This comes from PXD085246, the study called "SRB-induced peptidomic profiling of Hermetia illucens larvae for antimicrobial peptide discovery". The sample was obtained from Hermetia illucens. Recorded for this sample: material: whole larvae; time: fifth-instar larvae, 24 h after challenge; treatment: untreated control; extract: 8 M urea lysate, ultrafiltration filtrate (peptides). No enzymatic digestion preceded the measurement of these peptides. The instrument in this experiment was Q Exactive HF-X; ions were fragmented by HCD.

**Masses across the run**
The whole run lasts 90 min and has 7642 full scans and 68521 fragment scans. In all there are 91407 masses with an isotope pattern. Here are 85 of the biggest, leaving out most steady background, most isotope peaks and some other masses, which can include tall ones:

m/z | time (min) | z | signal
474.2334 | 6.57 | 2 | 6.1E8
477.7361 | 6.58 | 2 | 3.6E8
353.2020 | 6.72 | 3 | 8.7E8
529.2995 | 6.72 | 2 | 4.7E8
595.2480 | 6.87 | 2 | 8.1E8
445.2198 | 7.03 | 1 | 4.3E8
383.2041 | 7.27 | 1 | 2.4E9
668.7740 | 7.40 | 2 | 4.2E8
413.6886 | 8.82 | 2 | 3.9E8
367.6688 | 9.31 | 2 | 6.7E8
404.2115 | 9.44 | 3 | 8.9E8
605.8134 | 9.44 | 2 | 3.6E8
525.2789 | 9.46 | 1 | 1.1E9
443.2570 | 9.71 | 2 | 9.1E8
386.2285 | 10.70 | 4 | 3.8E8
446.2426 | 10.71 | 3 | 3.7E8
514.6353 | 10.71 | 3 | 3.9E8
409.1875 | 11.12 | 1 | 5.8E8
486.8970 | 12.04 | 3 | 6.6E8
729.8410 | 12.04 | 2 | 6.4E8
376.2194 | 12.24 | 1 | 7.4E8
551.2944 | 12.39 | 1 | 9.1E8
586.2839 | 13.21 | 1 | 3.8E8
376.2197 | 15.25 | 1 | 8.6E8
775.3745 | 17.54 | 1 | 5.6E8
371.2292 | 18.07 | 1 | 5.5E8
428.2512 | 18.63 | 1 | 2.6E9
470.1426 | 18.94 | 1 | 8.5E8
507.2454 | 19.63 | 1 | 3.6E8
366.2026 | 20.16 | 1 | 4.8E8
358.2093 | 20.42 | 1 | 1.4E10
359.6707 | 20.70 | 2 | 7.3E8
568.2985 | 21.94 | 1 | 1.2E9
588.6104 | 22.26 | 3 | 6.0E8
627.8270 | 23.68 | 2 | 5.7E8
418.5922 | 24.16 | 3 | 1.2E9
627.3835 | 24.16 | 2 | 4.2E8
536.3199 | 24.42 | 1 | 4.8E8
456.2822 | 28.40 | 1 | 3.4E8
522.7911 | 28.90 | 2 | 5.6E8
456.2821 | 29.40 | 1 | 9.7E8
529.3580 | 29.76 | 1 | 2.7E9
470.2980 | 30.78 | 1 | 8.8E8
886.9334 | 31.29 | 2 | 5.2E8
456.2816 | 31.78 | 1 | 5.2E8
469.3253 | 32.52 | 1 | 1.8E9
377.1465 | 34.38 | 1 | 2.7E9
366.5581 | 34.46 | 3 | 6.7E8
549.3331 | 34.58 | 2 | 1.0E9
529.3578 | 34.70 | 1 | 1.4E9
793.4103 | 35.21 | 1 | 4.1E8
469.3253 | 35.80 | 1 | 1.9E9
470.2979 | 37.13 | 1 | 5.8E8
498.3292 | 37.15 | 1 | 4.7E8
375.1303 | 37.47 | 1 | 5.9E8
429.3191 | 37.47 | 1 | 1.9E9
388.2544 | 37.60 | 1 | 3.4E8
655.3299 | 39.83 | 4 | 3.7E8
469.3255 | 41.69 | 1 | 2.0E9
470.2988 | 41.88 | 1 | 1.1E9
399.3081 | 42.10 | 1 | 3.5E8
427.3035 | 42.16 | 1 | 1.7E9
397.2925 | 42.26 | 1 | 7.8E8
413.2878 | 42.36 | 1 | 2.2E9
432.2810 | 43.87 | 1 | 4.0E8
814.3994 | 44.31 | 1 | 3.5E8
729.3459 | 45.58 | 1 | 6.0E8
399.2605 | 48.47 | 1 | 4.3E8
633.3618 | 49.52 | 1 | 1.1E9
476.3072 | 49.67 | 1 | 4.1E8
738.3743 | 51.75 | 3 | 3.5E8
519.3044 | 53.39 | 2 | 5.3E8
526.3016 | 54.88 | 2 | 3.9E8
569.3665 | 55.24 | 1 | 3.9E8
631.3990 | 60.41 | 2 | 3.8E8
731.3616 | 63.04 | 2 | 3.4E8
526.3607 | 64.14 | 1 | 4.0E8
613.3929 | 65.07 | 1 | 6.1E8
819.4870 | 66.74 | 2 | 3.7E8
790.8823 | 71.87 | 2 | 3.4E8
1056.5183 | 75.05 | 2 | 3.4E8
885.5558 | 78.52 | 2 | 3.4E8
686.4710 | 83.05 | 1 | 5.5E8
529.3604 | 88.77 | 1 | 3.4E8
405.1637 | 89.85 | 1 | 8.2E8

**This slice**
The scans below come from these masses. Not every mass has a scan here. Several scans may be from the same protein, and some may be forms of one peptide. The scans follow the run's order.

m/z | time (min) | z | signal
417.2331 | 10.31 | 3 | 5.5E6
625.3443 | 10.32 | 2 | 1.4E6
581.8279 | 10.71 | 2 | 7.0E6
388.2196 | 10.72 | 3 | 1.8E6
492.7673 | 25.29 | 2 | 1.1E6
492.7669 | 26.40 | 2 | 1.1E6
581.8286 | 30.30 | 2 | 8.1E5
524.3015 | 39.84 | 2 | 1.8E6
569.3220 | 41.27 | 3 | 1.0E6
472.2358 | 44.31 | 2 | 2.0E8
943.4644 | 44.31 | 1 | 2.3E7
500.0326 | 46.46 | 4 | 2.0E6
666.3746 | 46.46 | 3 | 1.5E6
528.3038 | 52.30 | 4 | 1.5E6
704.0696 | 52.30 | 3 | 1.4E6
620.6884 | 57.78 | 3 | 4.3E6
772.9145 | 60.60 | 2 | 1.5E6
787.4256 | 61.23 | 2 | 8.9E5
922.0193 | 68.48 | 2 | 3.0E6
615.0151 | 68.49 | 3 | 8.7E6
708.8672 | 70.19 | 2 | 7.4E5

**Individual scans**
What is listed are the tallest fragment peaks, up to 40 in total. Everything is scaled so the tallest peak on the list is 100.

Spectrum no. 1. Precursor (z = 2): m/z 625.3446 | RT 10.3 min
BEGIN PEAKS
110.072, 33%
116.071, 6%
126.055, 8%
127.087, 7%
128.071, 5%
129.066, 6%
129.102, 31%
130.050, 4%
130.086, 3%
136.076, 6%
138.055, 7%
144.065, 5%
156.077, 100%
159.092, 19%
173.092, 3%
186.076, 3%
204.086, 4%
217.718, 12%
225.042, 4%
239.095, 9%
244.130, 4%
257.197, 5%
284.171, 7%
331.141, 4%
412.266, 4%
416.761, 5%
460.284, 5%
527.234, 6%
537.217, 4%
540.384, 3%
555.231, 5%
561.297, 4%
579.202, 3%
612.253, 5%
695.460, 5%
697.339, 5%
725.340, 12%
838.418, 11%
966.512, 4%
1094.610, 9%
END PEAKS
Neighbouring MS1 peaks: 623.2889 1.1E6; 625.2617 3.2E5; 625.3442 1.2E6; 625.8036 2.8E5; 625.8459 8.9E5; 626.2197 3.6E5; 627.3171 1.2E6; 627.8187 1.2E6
First choice: SGWSHGLIKKH, probability 0.99
Protein: Uncharacterized protein (HERILL_LOCUS8684, A0A7R8URU7)
Fragment annotation: {"imm. H": 110.072, "y1": 156.077, "imm. W": 159.092, "int(KK)": 257.197, "y2": 284.171, "b3": 331.141, "y3": 412.266, "y7 2+": 416.761, "y8 2+": 460.284, "a5": 527.234, "b5-H2O": 537.217, "b5": 555.231, "b6": 612.253, "y6": 695.460, "a7": 697.339, "b7": 725.340, "b8": 838.418, "b9": 966.512, "b10": 1094.610}

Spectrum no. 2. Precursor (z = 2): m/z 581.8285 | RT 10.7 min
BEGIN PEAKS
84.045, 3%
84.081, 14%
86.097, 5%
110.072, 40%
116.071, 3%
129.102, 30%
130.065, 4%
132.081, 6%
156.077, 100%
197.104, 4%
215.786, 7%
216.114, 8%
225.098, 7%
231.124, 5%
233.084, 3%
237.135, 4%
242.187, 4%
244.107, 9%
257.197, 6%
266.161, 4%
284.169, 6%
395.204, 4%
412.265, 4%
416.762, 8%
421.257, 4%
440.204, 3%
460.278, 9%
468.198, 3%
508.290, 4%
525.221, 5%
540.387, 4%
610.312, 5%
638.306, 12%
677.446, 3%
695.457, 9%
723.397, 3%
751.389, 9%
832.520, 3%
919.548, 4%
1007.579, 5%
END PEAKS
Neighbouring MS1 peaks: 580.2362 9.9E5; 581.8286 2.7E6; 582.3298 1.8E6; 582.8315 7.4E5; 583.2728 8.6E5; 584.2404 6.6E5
Relative to scan 1, this peptide measures about 87.03 Da lighter. Recurring here: scan 1's y1, y2, y3, y6, y7 2+ and y8 2+. Shifted by that mass: that scan's b3 to 244.107 (b2 here), b5 to 468.198 (b4 here), b6 to 525.221 (b5 here), b7 to 638.306 (b6 here), b8 to 751.389 (b7 here).
First choice: GWSHGLIKKH, probability 0.99
Protein: Uncharacterized protein (HERILL_LOCUS8684, A0A7R8URU7)
Fragment annotation: {"imm. K-NH3": 84.081, "imm. L/I": 86.097, "imm. H": 110.072, "y1": 156.077, "int(SH-CO)": 197.104, "a2": 216.114, "int(SH)": 225.098, "int(IK)": 242.187, "b2": 244.107, "int(KK)": 257.197, "y2-H2O": 266.161, "y2": 284.169, "int(SHGL)": 395.204, "y3": 412.265, "y7 2+": 416.762, "int(HGLI)": 421.257, "a4": 440.204, "y8 2+": 460.278, "b4": 468.198, "b5": 525.221, "a6": 610.312, "b6": 638.306, "y6": 695.457, "a7": 723.397, "b7": 751.389, "y7": 832.520, "y8": 919.548, "b9": 1007.579}

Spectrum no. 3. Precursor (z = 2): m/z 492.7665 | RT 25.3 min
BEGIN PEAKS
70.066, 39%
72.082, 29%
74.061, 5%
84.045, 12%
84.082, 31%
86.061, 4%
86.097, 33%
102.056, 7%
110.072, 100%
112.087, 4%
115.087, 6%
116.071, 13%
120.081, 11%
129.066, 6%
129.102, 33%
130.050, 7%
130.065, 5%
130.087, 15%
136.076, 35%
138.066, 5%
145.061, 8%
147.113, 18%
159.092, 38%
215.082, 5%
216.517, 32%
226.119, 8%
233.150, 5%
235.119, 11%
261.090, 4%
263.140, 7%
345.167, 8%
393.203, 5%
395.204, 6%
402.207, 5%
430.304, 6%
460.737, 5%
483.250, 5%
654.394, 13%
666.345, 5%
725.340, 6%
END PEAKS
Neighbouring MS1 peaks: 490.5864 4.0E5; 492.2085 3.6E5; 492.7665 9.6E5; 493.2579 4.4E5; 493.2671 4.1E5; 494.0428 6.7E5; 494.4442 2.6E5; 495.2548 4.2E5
Compared with scan 1, this peptide measures about 265.16 Da lighter. The peaks in common include that scan's b7. Moved by the same mass: scan 1's y3 to 147.113 (y1 here), y6 to 430.304 (y4 here).
First choice: SGWSHGLIK, probability 0.99
Protein: Uncharacterized protein (HERILL_LOCUS8684, A0A7R8URU7)
Fragment annotation: {"imm. K-NH3": 84.082, "imm. L/I": 86.097, "imm. H": 110.072, "y1-H2O": 129.102, "y1-NH3": 130.087, "b2": 145.061, "y1": 147.113, "imm. W": 159.092, "int(SHGL)": 395.204, "y4": 430.304, "y6": 654.394, "b7": 725.340}

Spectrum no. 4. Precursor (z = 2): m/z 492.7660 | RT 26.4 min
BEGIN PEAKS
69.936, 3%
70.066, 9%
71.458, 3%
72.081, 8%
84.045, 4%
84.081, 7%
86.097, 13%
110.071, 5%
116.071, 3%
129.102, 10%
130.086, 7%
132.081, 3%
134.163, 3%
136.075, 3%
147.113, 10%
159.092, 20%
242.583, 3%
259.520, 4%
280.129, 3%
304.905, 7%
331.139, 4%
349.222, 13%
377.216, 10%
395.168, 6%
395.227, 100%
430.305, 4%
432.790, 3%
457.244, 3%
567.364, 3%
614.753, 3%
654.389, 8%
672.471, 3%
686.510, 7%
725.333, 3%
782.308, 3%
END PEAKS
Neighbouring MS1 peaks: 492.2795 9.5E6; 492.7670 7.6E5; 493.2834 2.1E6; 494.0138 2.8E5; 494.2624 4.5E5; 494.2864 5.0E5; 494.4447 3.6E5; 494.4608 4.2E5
Same precursor as scan 3. Recurring here: that scan's b7, y1, y4 and y6.
First choice: SGWSHGLIK, probability 0.99
Protein: Uncharacterized protein (HERILL_LOCUS8684, A0A7R8URU7)
Fragment annotation: {"imm. K-NH3": 84.081, "imm. L/I": 86.097, "imm. H": 110.071, "y1-H2O": 129.102, "y1-NH3": 130.086, "y1": 147.113, "imm. W": 159.092, "b3": 331.139, "y4": 430.305, "y5": 567.364, "y6": 654.389, "b7": 725.333}

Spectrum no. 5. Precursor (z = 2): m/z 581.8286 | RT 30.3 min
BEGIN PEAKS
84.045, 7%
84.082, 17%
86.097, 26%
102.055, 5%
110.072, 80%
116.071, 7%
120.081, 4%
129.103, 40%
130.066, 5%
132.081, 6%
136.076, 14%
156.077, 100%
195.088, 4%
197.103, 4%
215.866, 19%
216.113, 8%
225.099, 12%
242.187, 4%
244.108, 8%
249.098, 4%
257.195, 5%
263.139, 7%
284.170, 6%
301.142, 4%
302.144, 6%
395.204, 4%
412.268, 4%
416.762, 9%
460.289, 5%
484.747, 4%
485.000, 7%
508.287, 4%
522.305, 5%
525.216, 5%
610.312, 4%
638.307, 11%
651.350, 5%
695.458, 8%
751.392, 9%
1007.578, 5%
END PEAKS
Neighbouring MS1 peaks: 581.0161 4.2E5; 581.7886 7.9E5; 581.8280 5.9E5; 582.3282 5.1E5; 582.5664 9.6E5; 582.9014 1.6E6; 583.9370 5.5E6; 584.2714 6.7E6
Same precursor as scan 2, but 20 min later. Recurring here: scan 2's b6, b7, b9, y1, y2, y3, y6 and y7 2+.
First choice: GWSHGLIKKH, probability 0.99
Protein: Uncharacterized protein (HERILL_LOCUS8684, A0A7R8URU7)
Fragment annotation: {"imm. K-NH3": 84.082, "imm. L/I": 86.097, "imm. H": 110.072, "y1": 156.077, "int(HG)": 195.088, "int(SH-CO)": 197.103, "a2": 216.113, "int(SH)": 225.099, "int(IK)": 242.187, "b2": 244.108, "int(KK)": 257.195, "y2": 284.170, "int(SHGL)": 395.204, "y3": 412.268, "y7 2+": 416.762, "b5": 525.216, "a6": 610.312, "b6": 638.307, "y6": 695.458, "b7": 751.392, "b9": 1007.578}

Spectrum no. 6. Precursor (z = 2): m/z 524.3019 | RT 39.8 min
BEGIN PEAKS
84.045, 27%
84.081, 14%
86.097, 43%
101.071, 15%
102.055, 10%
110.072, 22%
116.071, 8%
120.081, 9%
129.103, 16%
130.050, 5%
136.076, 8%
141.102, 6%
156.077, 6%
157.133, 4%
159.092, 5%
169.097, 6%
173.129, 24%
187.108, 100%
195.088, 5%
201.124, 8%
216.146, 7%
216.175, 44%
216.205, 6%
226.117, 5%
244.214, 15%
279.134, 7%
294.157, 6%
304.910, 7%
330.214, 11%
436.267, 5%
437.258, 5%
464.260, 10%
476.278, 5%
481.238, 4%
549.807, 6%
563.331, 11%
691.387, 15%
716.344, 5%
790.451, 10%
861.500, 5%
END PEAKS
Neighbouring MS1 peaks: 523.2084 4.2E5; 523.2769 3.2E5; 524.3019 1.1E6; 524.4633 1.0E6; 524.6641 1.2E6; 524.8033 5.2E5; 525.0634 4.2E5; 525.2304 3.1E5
First choice: GHVGLVQVAPA, probability 0.98
Protein: Uncharacterized protein (HERILL_LOCUS4052, A0A7R8YPN0)
Fragment annotation: {"imm. Q-NH3": 84.045, "imm. L/I": 86.097, "imm. Q": 101.071, "imm. H": 110.072, "y2-H2O": 169.097, "y2": 187.108, "b2": 195.088, "b3": 294.157, "a5": 436.267, "b5": 464.260, "b6": 563.331, "b7": 691.387, "b8": 790.451, "b9": 861.500}

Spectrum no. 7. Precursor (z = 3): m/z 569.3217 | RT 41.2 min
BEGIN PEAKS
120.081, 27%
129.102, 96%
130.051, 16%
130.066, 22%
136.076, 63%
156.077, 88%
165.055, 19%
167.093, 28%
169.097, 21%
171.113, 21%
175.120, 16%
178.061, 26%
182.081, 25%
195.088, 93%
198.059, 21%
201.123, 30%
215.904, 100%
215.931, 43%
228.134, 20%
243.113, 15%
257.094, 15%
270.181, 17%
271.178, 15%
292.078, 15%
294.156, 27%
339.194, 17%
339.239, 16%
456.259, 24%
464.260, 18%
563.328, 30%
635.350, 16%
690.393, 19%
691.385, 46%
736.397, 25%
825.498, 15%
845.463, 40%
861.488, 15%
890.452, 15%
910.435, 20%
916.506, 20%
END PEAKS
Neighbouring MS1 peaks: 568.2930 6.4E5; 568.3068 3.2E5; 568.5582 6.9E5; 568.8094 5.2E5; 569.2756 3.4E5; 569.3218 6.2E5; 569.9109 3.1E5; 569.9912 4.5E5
Against scan 6, the neutral mass is about 658.35 Da heavier. Shared peaks include scan 6's b2, b3, b5, b6, b7 and b9. Moved by the same mass: that scan's y2 to 845.463 (y8 here).
First choice: GHVGLVQVAPAHGTLLH, probability 0.99
Protein: Uncharacterized protein (HERILL_LOCUS4052, A0A7R8YPN0)
Fragment annotation: {"y1": 156.077, "a2": 167.093, "b2": 195.088, "int(VGL)": 270.181, "b3": 294.156, "y6 2+": 339.194, "b5": 464.260, "b6": 563.328, "b7": 691.385, "y8": 845.463, "b9": 861.488, "y9": 916.506}

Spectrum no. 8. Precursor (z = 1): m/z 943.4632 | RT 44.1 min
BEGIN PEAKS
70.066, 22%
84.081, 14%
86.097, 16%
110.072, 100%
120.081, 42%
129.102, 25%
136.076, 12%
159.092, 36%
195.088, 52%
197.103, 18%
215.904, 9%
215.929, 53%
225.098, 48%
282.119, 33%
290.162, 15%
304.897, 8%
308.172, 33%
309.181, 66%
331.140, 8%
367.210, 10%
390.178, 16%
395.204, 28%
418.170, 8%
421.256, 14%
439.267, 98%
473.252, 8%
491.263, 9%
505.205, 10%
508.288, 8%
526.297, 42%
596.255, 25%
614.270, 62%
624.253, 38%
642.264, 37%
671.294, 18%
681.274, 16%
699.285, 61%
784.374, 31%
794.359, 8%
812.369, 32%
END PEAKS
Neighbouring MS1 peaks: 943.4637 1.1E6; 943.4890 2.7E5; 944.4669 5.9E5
First choice: SSGWSHGLI, probability 0.99
Protein: Uncharacterized protein (HERILL_LOCUS8684, A0A7R8URU7)
Fragment annotation: {"imm. L/I": 86.097, "imm. H": 110.072, "imm. W": 159.092, "int(HG)": 195.088, "int(SH-CO)": 197.103, "int(SH)": 225.098, "int(SHG)": 282.119, "int(HGL)": 308.172, "int(SGW)": 331.140, "a4": 390.178, "int(SHGL)": 395.204, "b4": 418.170, "y4-H2O": 421.256, "y4": 439.267, "b5": 505.205, "y5-H2O": 508.288, "y5": 526.297, "a6": 614.270, "b6-H2O": 624.253, "b6": 642.264, "a7": 671.294, "b7-H2O": 681.274, "b7": 699.285, "a8": 784.374, "b8-H2O": 794.359, "b8": 812.369}

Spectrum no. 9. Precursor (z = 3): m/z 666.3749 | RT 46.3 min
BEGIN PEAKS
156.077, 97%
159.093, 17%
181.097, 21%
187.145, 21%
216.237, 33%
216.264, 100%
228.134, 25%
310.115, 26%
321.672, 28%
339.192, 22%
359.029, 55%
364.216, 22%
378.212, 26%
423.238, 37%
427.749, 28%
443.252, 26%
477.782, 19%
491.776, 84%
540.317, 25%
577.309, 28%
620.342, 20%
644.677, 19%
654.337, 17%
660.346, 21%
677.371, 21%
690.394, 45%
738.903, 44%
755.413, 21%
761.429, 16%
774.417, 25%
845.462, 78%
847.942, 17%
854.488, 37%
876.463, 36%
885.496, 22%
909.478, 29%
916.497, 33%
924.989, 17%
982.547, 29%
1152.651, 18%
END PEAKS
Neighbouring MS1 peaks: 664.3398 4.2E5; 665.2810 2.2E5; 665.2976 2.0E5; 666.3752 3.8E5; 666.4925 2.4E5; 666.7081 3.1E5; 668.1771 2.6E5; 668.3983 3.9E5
Relative to scan 7, the neutral mass is about 291.16 Da heavier. Recurring here: that scan's y1, y6 2+, y8 and y9. Shifted by that mass: that scan's b5 to 755.413 (b8 here), b6 to 854.488 (b9 here), b7 to 982.547 (b10 here), b9 to 1152.651 (b12 here).
First choice: PPPGHVGLVQVAPAHGTLLH, probability 0.90
Protein: Uncharacterized protein (HERILL_LOCUS4052, A0A7R8YPN0)
Fragment annotation: {"y1": 156.077, "int(VQ)": 228.134, "b7 2+": 321.672, "y6 2+": 339.192, "b8 2+": 378.212, "y8 2+": 423.238, "b9 2+": 427.749, "b10 2+": 491.776, "y5": 540.317, "int(PAHGTL)": 577.309, "y6": 677.371, "b8": 755.413, "y8": 845.462, "b9": 854.488, "y9": 916.497, "b10": 982.547, "b12": 1152.651}

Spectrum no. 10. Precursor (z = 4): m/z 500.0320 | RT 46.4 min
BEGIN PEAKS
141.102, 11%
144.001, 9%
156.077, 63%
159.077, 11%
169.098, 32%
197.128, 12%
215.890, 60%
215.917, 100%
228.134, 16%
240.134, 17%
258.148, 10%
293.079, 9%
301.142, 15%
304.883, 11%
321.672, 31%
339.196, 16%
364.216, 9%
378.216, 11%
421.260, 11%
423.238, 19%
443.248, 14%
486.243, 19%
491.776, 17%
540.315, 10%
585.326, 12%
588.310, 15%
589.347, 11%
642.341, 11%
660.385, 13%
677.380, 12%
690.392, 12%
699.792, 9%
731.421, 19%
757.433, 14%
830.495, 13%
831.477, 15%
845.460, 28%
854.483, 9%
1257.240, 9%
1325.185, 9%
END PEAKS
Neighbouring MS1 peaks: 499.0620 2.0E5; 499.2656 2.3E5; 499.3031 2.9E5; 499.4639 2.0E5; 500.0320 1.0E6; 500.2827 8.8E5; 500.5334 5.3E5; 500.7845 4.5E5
Same neutral mass as scan 9, in a different charge state and at about the same time. Recurring here: that scan's b9, b10 2+, y1, y5, y6, y6 2+, y8 and y8 2+.
First choice: PPPGHVGLVQVAPAHGTLLH, probability 0.90
Protein: Uncharacterized protein (HERILL_LOCUS4052, A0A7R8YPN0)
Fragment annotation: {"y1": 156.077, "int(APA)": 240.134, "b7 2+": 321.672, "y6 2+": 339.196, "b8 2+": 378.216, "y8 2+": 423.238, "b5": 486.243, "b10 2+": 491.776, "y5": 540.315, "b7": 642.341, "y6": 677.380, "y8": 845.460, "b9": 854.483}

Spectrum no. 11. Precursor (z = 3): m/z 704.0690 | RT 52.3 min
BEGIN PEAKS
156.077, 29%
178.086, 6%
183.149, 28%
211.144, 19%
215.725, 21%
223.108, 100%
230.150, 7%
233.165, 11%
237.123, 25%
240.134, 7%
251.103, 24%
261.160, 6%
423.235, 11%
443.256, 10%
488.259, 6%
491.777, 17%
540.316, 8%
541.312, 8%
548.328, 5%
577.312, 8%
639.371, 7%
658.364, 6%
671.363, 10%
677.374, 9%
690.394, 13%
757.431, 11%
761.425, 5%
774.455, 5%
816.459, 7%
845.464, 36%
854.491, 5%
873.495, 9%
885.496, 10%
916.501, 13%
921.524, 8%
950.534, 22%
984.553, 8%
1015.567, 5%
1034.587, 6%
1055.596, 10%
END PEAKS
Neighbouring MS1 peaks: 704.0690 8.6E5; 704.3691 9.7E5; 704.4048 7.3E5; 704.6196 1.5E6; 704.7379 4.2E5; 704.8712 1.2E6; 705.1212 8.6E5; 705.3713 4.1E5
Against scan 9, the neutral mass is about 113.08 Da heavier. Recurring here: that scan's y1, y5, y6, y8, y8 2+ and y9.
First choice: LPPPGHVGLVQVAPAHGTLLH, probability 0.90
Protein: Uncharacterized protein (HERILL_LOCUS4052, A0A7R8YPN0)
Fragment annotation: {"y1": 156.077, "a2": 183.149, "b2": 211.144, "int(APA)": 240.134, "y8 2+": 423.235, "int(PPGHV)": 488.259, "y5": 540.316, "int(PAHGTL)": 577.312, "y6": 677.374, "y16-NH3 2+": 816.459, "y8": 845.464, "y9": 916.501, "b19 2+": 921.524, "y19 2+": 950.534, "y10": 1015.567, "p 2+": 1055.596}

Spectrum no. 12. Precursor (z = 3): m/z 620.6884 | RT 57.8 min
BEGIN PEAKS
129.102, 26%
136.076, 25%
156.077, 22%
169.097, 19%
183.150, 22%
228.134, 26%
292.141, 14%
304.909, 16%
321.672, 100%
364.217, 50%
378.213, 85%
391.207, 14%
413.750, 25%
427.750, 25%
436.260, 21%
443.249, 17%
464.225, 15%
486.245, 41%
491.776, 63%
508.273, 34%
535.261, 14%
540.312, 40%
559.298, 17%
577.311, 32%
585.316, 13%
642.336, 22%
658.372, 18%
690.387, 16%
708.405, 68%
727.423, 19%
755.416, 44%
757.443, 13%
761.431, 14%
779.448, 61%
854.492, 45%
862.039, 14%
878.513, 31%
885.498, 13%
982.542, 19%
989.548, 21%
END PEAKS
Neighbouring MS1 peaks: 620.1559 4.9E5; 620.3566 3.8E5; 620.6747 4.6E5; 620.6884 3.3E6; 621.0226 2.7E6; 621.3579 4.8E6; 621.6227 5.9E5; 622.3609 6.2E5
Compared with scan 10, the neutral mass is about 137.06 Da lighter. Recurring here: scan 10's b5, b7, b7 2+, b8 2+, b9 and b10 2+. Shifted by that mass: that scan's y6 to 540.312 (y5 here), y8 to 708.405 (y7 here).
First choice: PPPGHVGLVQVAPAHGTLL, probability 0.99
Protein: Uncharacterized protein (HERILL_LOCUS4052, A0A7R8YPN0)
Fragment annotation: {"int(AP)": 169.097, "int(VQ)": 228.134, "int(PGH)": 292.141, "b7 2+": 321.672, "b8 2+": 378.213, "int(PGHV)": 391.207, "b9 2+": 427.750, "int(PAHGT)": 464.225, "b5": 486.245, "b10 2+": 491.776, "y5": 540.312, "int(PAHGTL)": 577.311, "b6": 585.316, "b7": 642.336, "y7-H2O": 690.387, "y7": 708.405, "a8": 727.423, "b8": 755.416, "y8-H2O": 761.431, "y8": 779.448, "b9": 854.492, "y9": 878.513, "b10": 982.542, "y10-NH3": 989.548}

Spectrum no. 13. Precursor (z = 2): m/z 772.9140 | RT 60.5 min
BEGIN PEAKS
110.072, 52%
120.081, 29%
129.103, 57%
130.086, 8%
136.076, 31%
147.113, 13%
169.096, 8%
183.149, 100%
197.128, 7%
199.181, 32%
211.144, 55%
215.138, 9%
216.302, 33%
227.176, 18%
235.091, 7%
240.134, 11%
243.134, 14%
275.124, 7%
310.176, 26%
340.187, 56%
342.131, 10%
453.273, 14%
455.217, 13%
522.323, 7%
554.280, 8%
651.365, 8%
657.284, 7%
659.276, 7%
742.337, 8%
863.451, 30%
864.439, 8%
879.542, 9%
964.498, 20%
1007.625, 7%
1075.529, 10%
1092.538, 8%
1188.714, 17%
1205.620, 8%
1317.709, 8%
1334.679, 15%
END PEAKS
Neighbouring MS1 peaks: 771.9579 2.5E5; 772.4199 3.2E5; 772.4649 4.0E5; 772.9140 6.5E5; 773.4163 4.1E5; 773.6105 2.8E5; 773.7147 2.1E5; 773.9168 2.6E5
First choice: PIELQTPDELVYK, probability 0.99
Protein: Farnesoic acid O-methyl transferase domain-containing protein (HERILL_LOCUS2015, A0A7R8UDG6)
Fragment annotation: {"y1-H2O": 129.103, "y1-NH3": 130.086, "imm. Y": 136.076, "y1": 147.113, "a2": 183.149, "b2": 211.144, "int(IE-CO)": 215.138, "int(IE)": 243.134, "y2": 310.176, "b3": 340.187, "int(PDE)": 342.131, "b4": 453.273, "int(PDEL)": 455.217, "y4": 522.323, "int(PDELV)": 554.280, "y5": 651.365, "y7": 863.451, "y8": 964.498, "y9-NH3": 1075.529, "y11": 1334.679}

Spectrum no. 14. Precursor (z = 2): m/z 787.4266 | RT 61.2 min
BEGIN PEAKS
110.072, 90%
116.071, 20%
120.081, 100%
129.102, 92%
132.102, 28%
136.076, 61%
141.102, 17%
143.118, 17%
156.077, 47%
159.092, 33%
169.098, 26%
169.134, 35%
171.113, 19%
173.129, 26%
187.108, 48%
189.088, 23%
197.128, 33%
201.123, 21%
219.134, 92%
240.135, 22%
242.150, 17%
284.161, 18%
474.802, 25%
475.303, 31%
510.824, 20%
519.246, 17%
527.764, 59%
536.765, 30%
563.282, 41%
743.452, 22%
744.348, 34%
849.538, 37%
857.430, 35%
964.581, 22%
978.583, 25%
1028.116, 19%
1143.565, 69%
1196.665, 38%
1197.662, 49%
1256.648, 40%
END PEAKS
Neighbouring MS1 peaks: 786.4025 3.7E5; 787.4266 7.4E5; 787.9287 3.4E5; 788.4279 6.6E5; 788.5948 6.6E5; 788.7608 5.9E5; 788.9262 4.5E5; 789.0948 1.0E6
First choice: KEVSNADIQSAIVSL, probability 0.99
Protein: Uncharacterized protein (HERILL_LOCUS2409, A0A7R8UEH2)
Fragment annotation: {"y1": 132.102, "y2-H2O": 201.123, "y2": 219.134, "b2-H2O": 240.135, "b10-H2O 2+": 527.764, "b10 2+": 536.765, "b11-H2O 2+": 563.282, "b7": 744.348, "b8": 857.430, "b11": 1143.565, "b12": 1256.648}

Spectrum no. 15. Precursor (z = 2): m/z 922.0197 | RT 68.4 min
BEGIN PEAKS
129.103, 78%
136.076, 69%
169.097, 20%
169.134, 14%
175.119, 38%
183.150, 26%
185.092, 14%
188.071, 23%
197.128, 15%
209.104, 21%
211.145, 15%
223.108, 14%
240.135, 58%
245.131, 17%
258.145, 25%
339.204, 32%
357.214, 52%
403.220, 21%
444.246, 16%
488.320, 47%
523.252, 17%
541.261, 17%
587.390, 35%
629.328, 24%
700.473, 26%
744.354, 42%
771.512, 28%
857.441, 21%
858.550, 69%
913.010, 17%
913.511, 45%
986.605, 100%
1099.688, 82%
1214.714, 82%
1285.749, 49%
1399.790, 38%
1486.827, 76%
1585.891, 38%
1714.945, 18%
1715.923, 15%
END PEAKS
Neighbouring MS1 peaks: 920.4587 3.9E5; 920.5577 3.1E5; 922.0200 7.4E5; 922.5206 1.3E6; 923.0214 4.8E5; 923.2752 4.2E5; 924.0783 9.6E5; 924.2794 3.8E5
Relative to scan 14, this peptide measures about 269.19 Da heavier. Shared peaks include that scan's b7 and b8. Shifted by that mass: that scan's y2 to 488.320 (y4 here).
First choice: KEVSNADIQSAIVSLIR, probability 0.99
Protein: Uncharacterized protein (HERILL_LOCUS2409, A0A7R8UEH2)
Fragment annotation: {"y1": 175.119, "b2-H2O": 240.135, "b2": 258.145, "b3-H2O": 339.204, "b3": 357.214, "b4": 444.246, "y4": 488.320, "b5-NH3": 541.261, "y5": 587.390, "b6": 629.328, "y6": 700.473, "b7": 744.354, "y7": 771.512, "b8": 857.441, "y8": 858.550, "p-H2O 2+": 913.010, "p-NH3 2+": 913.511, "y9": 986.605, "y10": 1099.688, "y11": 1214.714, "y12": 1285.749, "y13": 1399.790, "y14": 1486.827, "y15": 1585.891, "y16": 1714.945}

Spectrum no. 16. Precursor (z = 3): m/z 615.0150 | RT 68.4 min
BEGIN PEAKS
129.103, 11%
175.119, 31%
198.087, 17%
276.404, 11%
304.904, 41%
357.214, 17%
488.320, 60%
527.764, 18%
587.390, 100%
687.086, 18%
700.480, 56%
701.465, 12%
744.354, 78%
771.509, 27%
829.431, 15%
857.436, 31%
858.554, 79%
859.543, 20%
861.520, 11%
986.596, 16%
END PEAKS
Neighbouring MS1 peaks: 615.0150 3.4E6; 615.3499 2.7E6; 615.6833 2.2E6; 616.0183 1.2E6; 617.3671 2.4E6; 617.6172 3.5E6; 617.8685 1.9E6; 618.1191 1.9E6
The same neutral mass as scan 15, in a different charge state and at about the same time. The peaks in common include scan 15's b7, b8, y1, y4, y5, y6, y7 and y9.
First choice: KEVSNADIQSAIVSLIR, probability 0.99
Protein: Uncharacterized protein (HERILL_LOCUS2409, A0A7R8UEH2)
Fragment annotation: {"y1": 175.119, "b3": 357.214, "y4": 488.320, "b10-H2O 2+": 527.764, "y5": 587.390, "y6": 700.480, "b7": 744.354, "y7": 771.509, "b8": 857.436, "y9": 986.596}

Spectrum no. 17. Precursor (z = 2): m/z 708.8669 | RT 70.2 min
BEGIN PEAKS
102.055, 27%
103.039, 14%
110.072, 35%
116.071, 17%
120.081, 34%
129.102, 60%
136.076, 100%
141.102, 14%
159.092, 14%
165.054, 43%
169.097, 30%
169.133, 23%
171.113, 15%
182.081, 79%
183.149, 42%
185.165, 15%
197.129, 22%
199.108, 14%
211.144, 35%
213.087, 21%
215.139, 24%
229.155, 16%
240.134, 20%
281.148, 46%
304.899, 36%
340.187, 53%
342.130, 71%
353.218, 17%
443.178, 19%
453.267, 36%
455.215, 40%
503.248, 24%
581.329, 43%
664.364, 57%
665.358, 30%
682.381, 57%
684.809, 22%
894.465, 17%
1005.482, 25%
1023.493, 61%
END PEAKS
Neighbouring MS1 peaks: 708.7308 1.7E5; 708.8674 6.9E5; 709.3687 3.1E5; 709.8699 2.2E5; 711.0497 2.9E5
Compared with scan 13, this peptide measures about 128.09 Da lighter. Shared peaks include scan 13's b2, b3 and b4. Moved by the same mass: that scan's y2 to 182.081 (y1 here).
First choice: PIELQTPDELVY, probability 0.99
Protein: Farnesoic acid O-methyl transferase domain-containing protein (HERILL_LOCUS2015, A0A7R8UDG6)
Fragment annotation: {"imm. E": 102.055, "imm. Y": 136.076, "int(TP-CO)": 171.113, "y1": 182.081, "a2": 183.149, "int(TP)": 199.108, "b2": 211.144, "int(PD)": 213.087, "y2": 281.148, "b3": 340.187, "int(PDE)": 342.130, "int(TPDE)": 443.178, "b4": 453.267, "int(PDEL)": 455.215, "b5": 581.329, "b6-H2O": 664.364, "b6-NH3": 665.358, "b6": 682.381, "b8": 894.465, "b9-H2O": 1005.482, "b9": 1023.493}

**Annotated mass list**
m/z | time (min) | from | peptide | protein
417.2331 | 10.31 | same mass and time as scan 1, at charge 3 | SGWSHGLIKKH | Uncharacterized protein (A0A7R8URU7)
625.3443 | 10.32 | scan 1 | SGWSHGLIKKH | Uncharacterized protein (A0A7R8URU7)
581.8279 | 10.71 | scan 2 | GWSHGLIKKH | Uncharacterized protein (A0A7R8URU7)
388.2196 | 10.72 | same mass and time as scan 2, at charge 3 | GWSHGLIKKH | Uncharacterized protein (A0A7R8URU7)
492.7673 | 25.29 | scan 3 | SGWSHGLIK | Uncharacterized protein (A0A7R8URU7)
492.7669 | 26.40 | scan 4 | SGWSHGLIK | Uncharacterized protein (A0A7R8URU7)
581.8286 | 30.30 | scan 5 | GWSHGLIKKH | Uncharacterized protein (A0A7R8URU7)
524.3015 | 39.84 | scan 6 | GHVGLVQVAPA | Uncharacterized protein (A0A7R8YPN0)
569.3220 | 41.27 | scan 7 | GHVGLVQVAPAHGTLLH | Uncharacterized protein (A0A7R8YPN0)
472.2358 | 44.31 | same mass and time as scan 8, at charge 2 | SSGWSHGLI | Uncharacterized protein (A0A7R8URU7)
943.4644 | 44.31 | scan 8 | SSGWSHGLI | Uncharacterized protein (A0A7R8URU7)
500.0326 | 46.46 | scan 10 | PPPGHVGLVQVAPAHGTLLH | Uncharacterized protein (A0A7R8YPN0)
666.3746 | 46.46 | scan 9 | PPPGHVGLVQVAPAHGTLLH | Uncharacterized protein (A0A7R8YPN0)
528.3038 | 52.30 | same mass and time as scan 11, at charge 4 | LPPPGHVGLVQVAPAHGTLLH | Uncharacterized protein (A0A7R8YPN0)
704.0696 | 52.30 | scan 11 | LPPPGHVGLVQVAPAHGTLLH | Uncharacterized protein (A0A7R8YPN0)
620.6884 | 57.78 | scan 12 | PPPGHVGLVQVAPAHGTLL | Uncharacterized protein (A0A7R8YPN0)
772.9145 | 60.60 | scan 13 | PIELQTPDELVYK | Farnesoic acid O-methyl transferase domain-containing protein (A0A7R8UDG6)
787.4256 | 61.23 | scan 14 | KEVSNADIQSAIVSL | Uncharacterized protein (A0A7R8UEH2)
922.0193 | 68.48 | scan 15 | KEVSNADIQSAIVSLIR | Uncharacterized protein (A0A7R8UEH2)
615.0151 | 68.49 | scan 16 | KEVSNADIQSAIVSLIR | Uncharacterized protein (A0A7R8UEH2)
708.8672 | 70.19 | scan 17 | PIELQTPDELVY | Farnesoic acid O-methyl transferase domain-containing protein (A0A7R8UDG6)

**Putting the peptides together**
- Scans 1, 2, 3, 4, 5 and 8: 4 peptides of Uncharacterized protein (HERILL_LOCUS8684, A0A7R8URU7). These scans cover residues 566-577 of its 577 residues.
- Scans 6, 7, 9, 10, 11 and 12: 5 peptides of Uncharacterized protein (HERILL_LOCUS4052, A0A7R8YPN0). These scans cover residues 17-37 of its 104 residues.
- Scans 13 and 17: 2 peptides of Farnesoic acid O-methyl transferase domain-containing protein (HERILL_LOCUS2015, A0A7R8UDG6). These scans cover residues 2-14 of its 460 residues.
- Scans 14, 15 and 16: 2 peptides of Uncharacterized protein (HERILL_LOCUS2409, A0A7R8UEH2). These scans cover residues 57-73 of its 552 residues.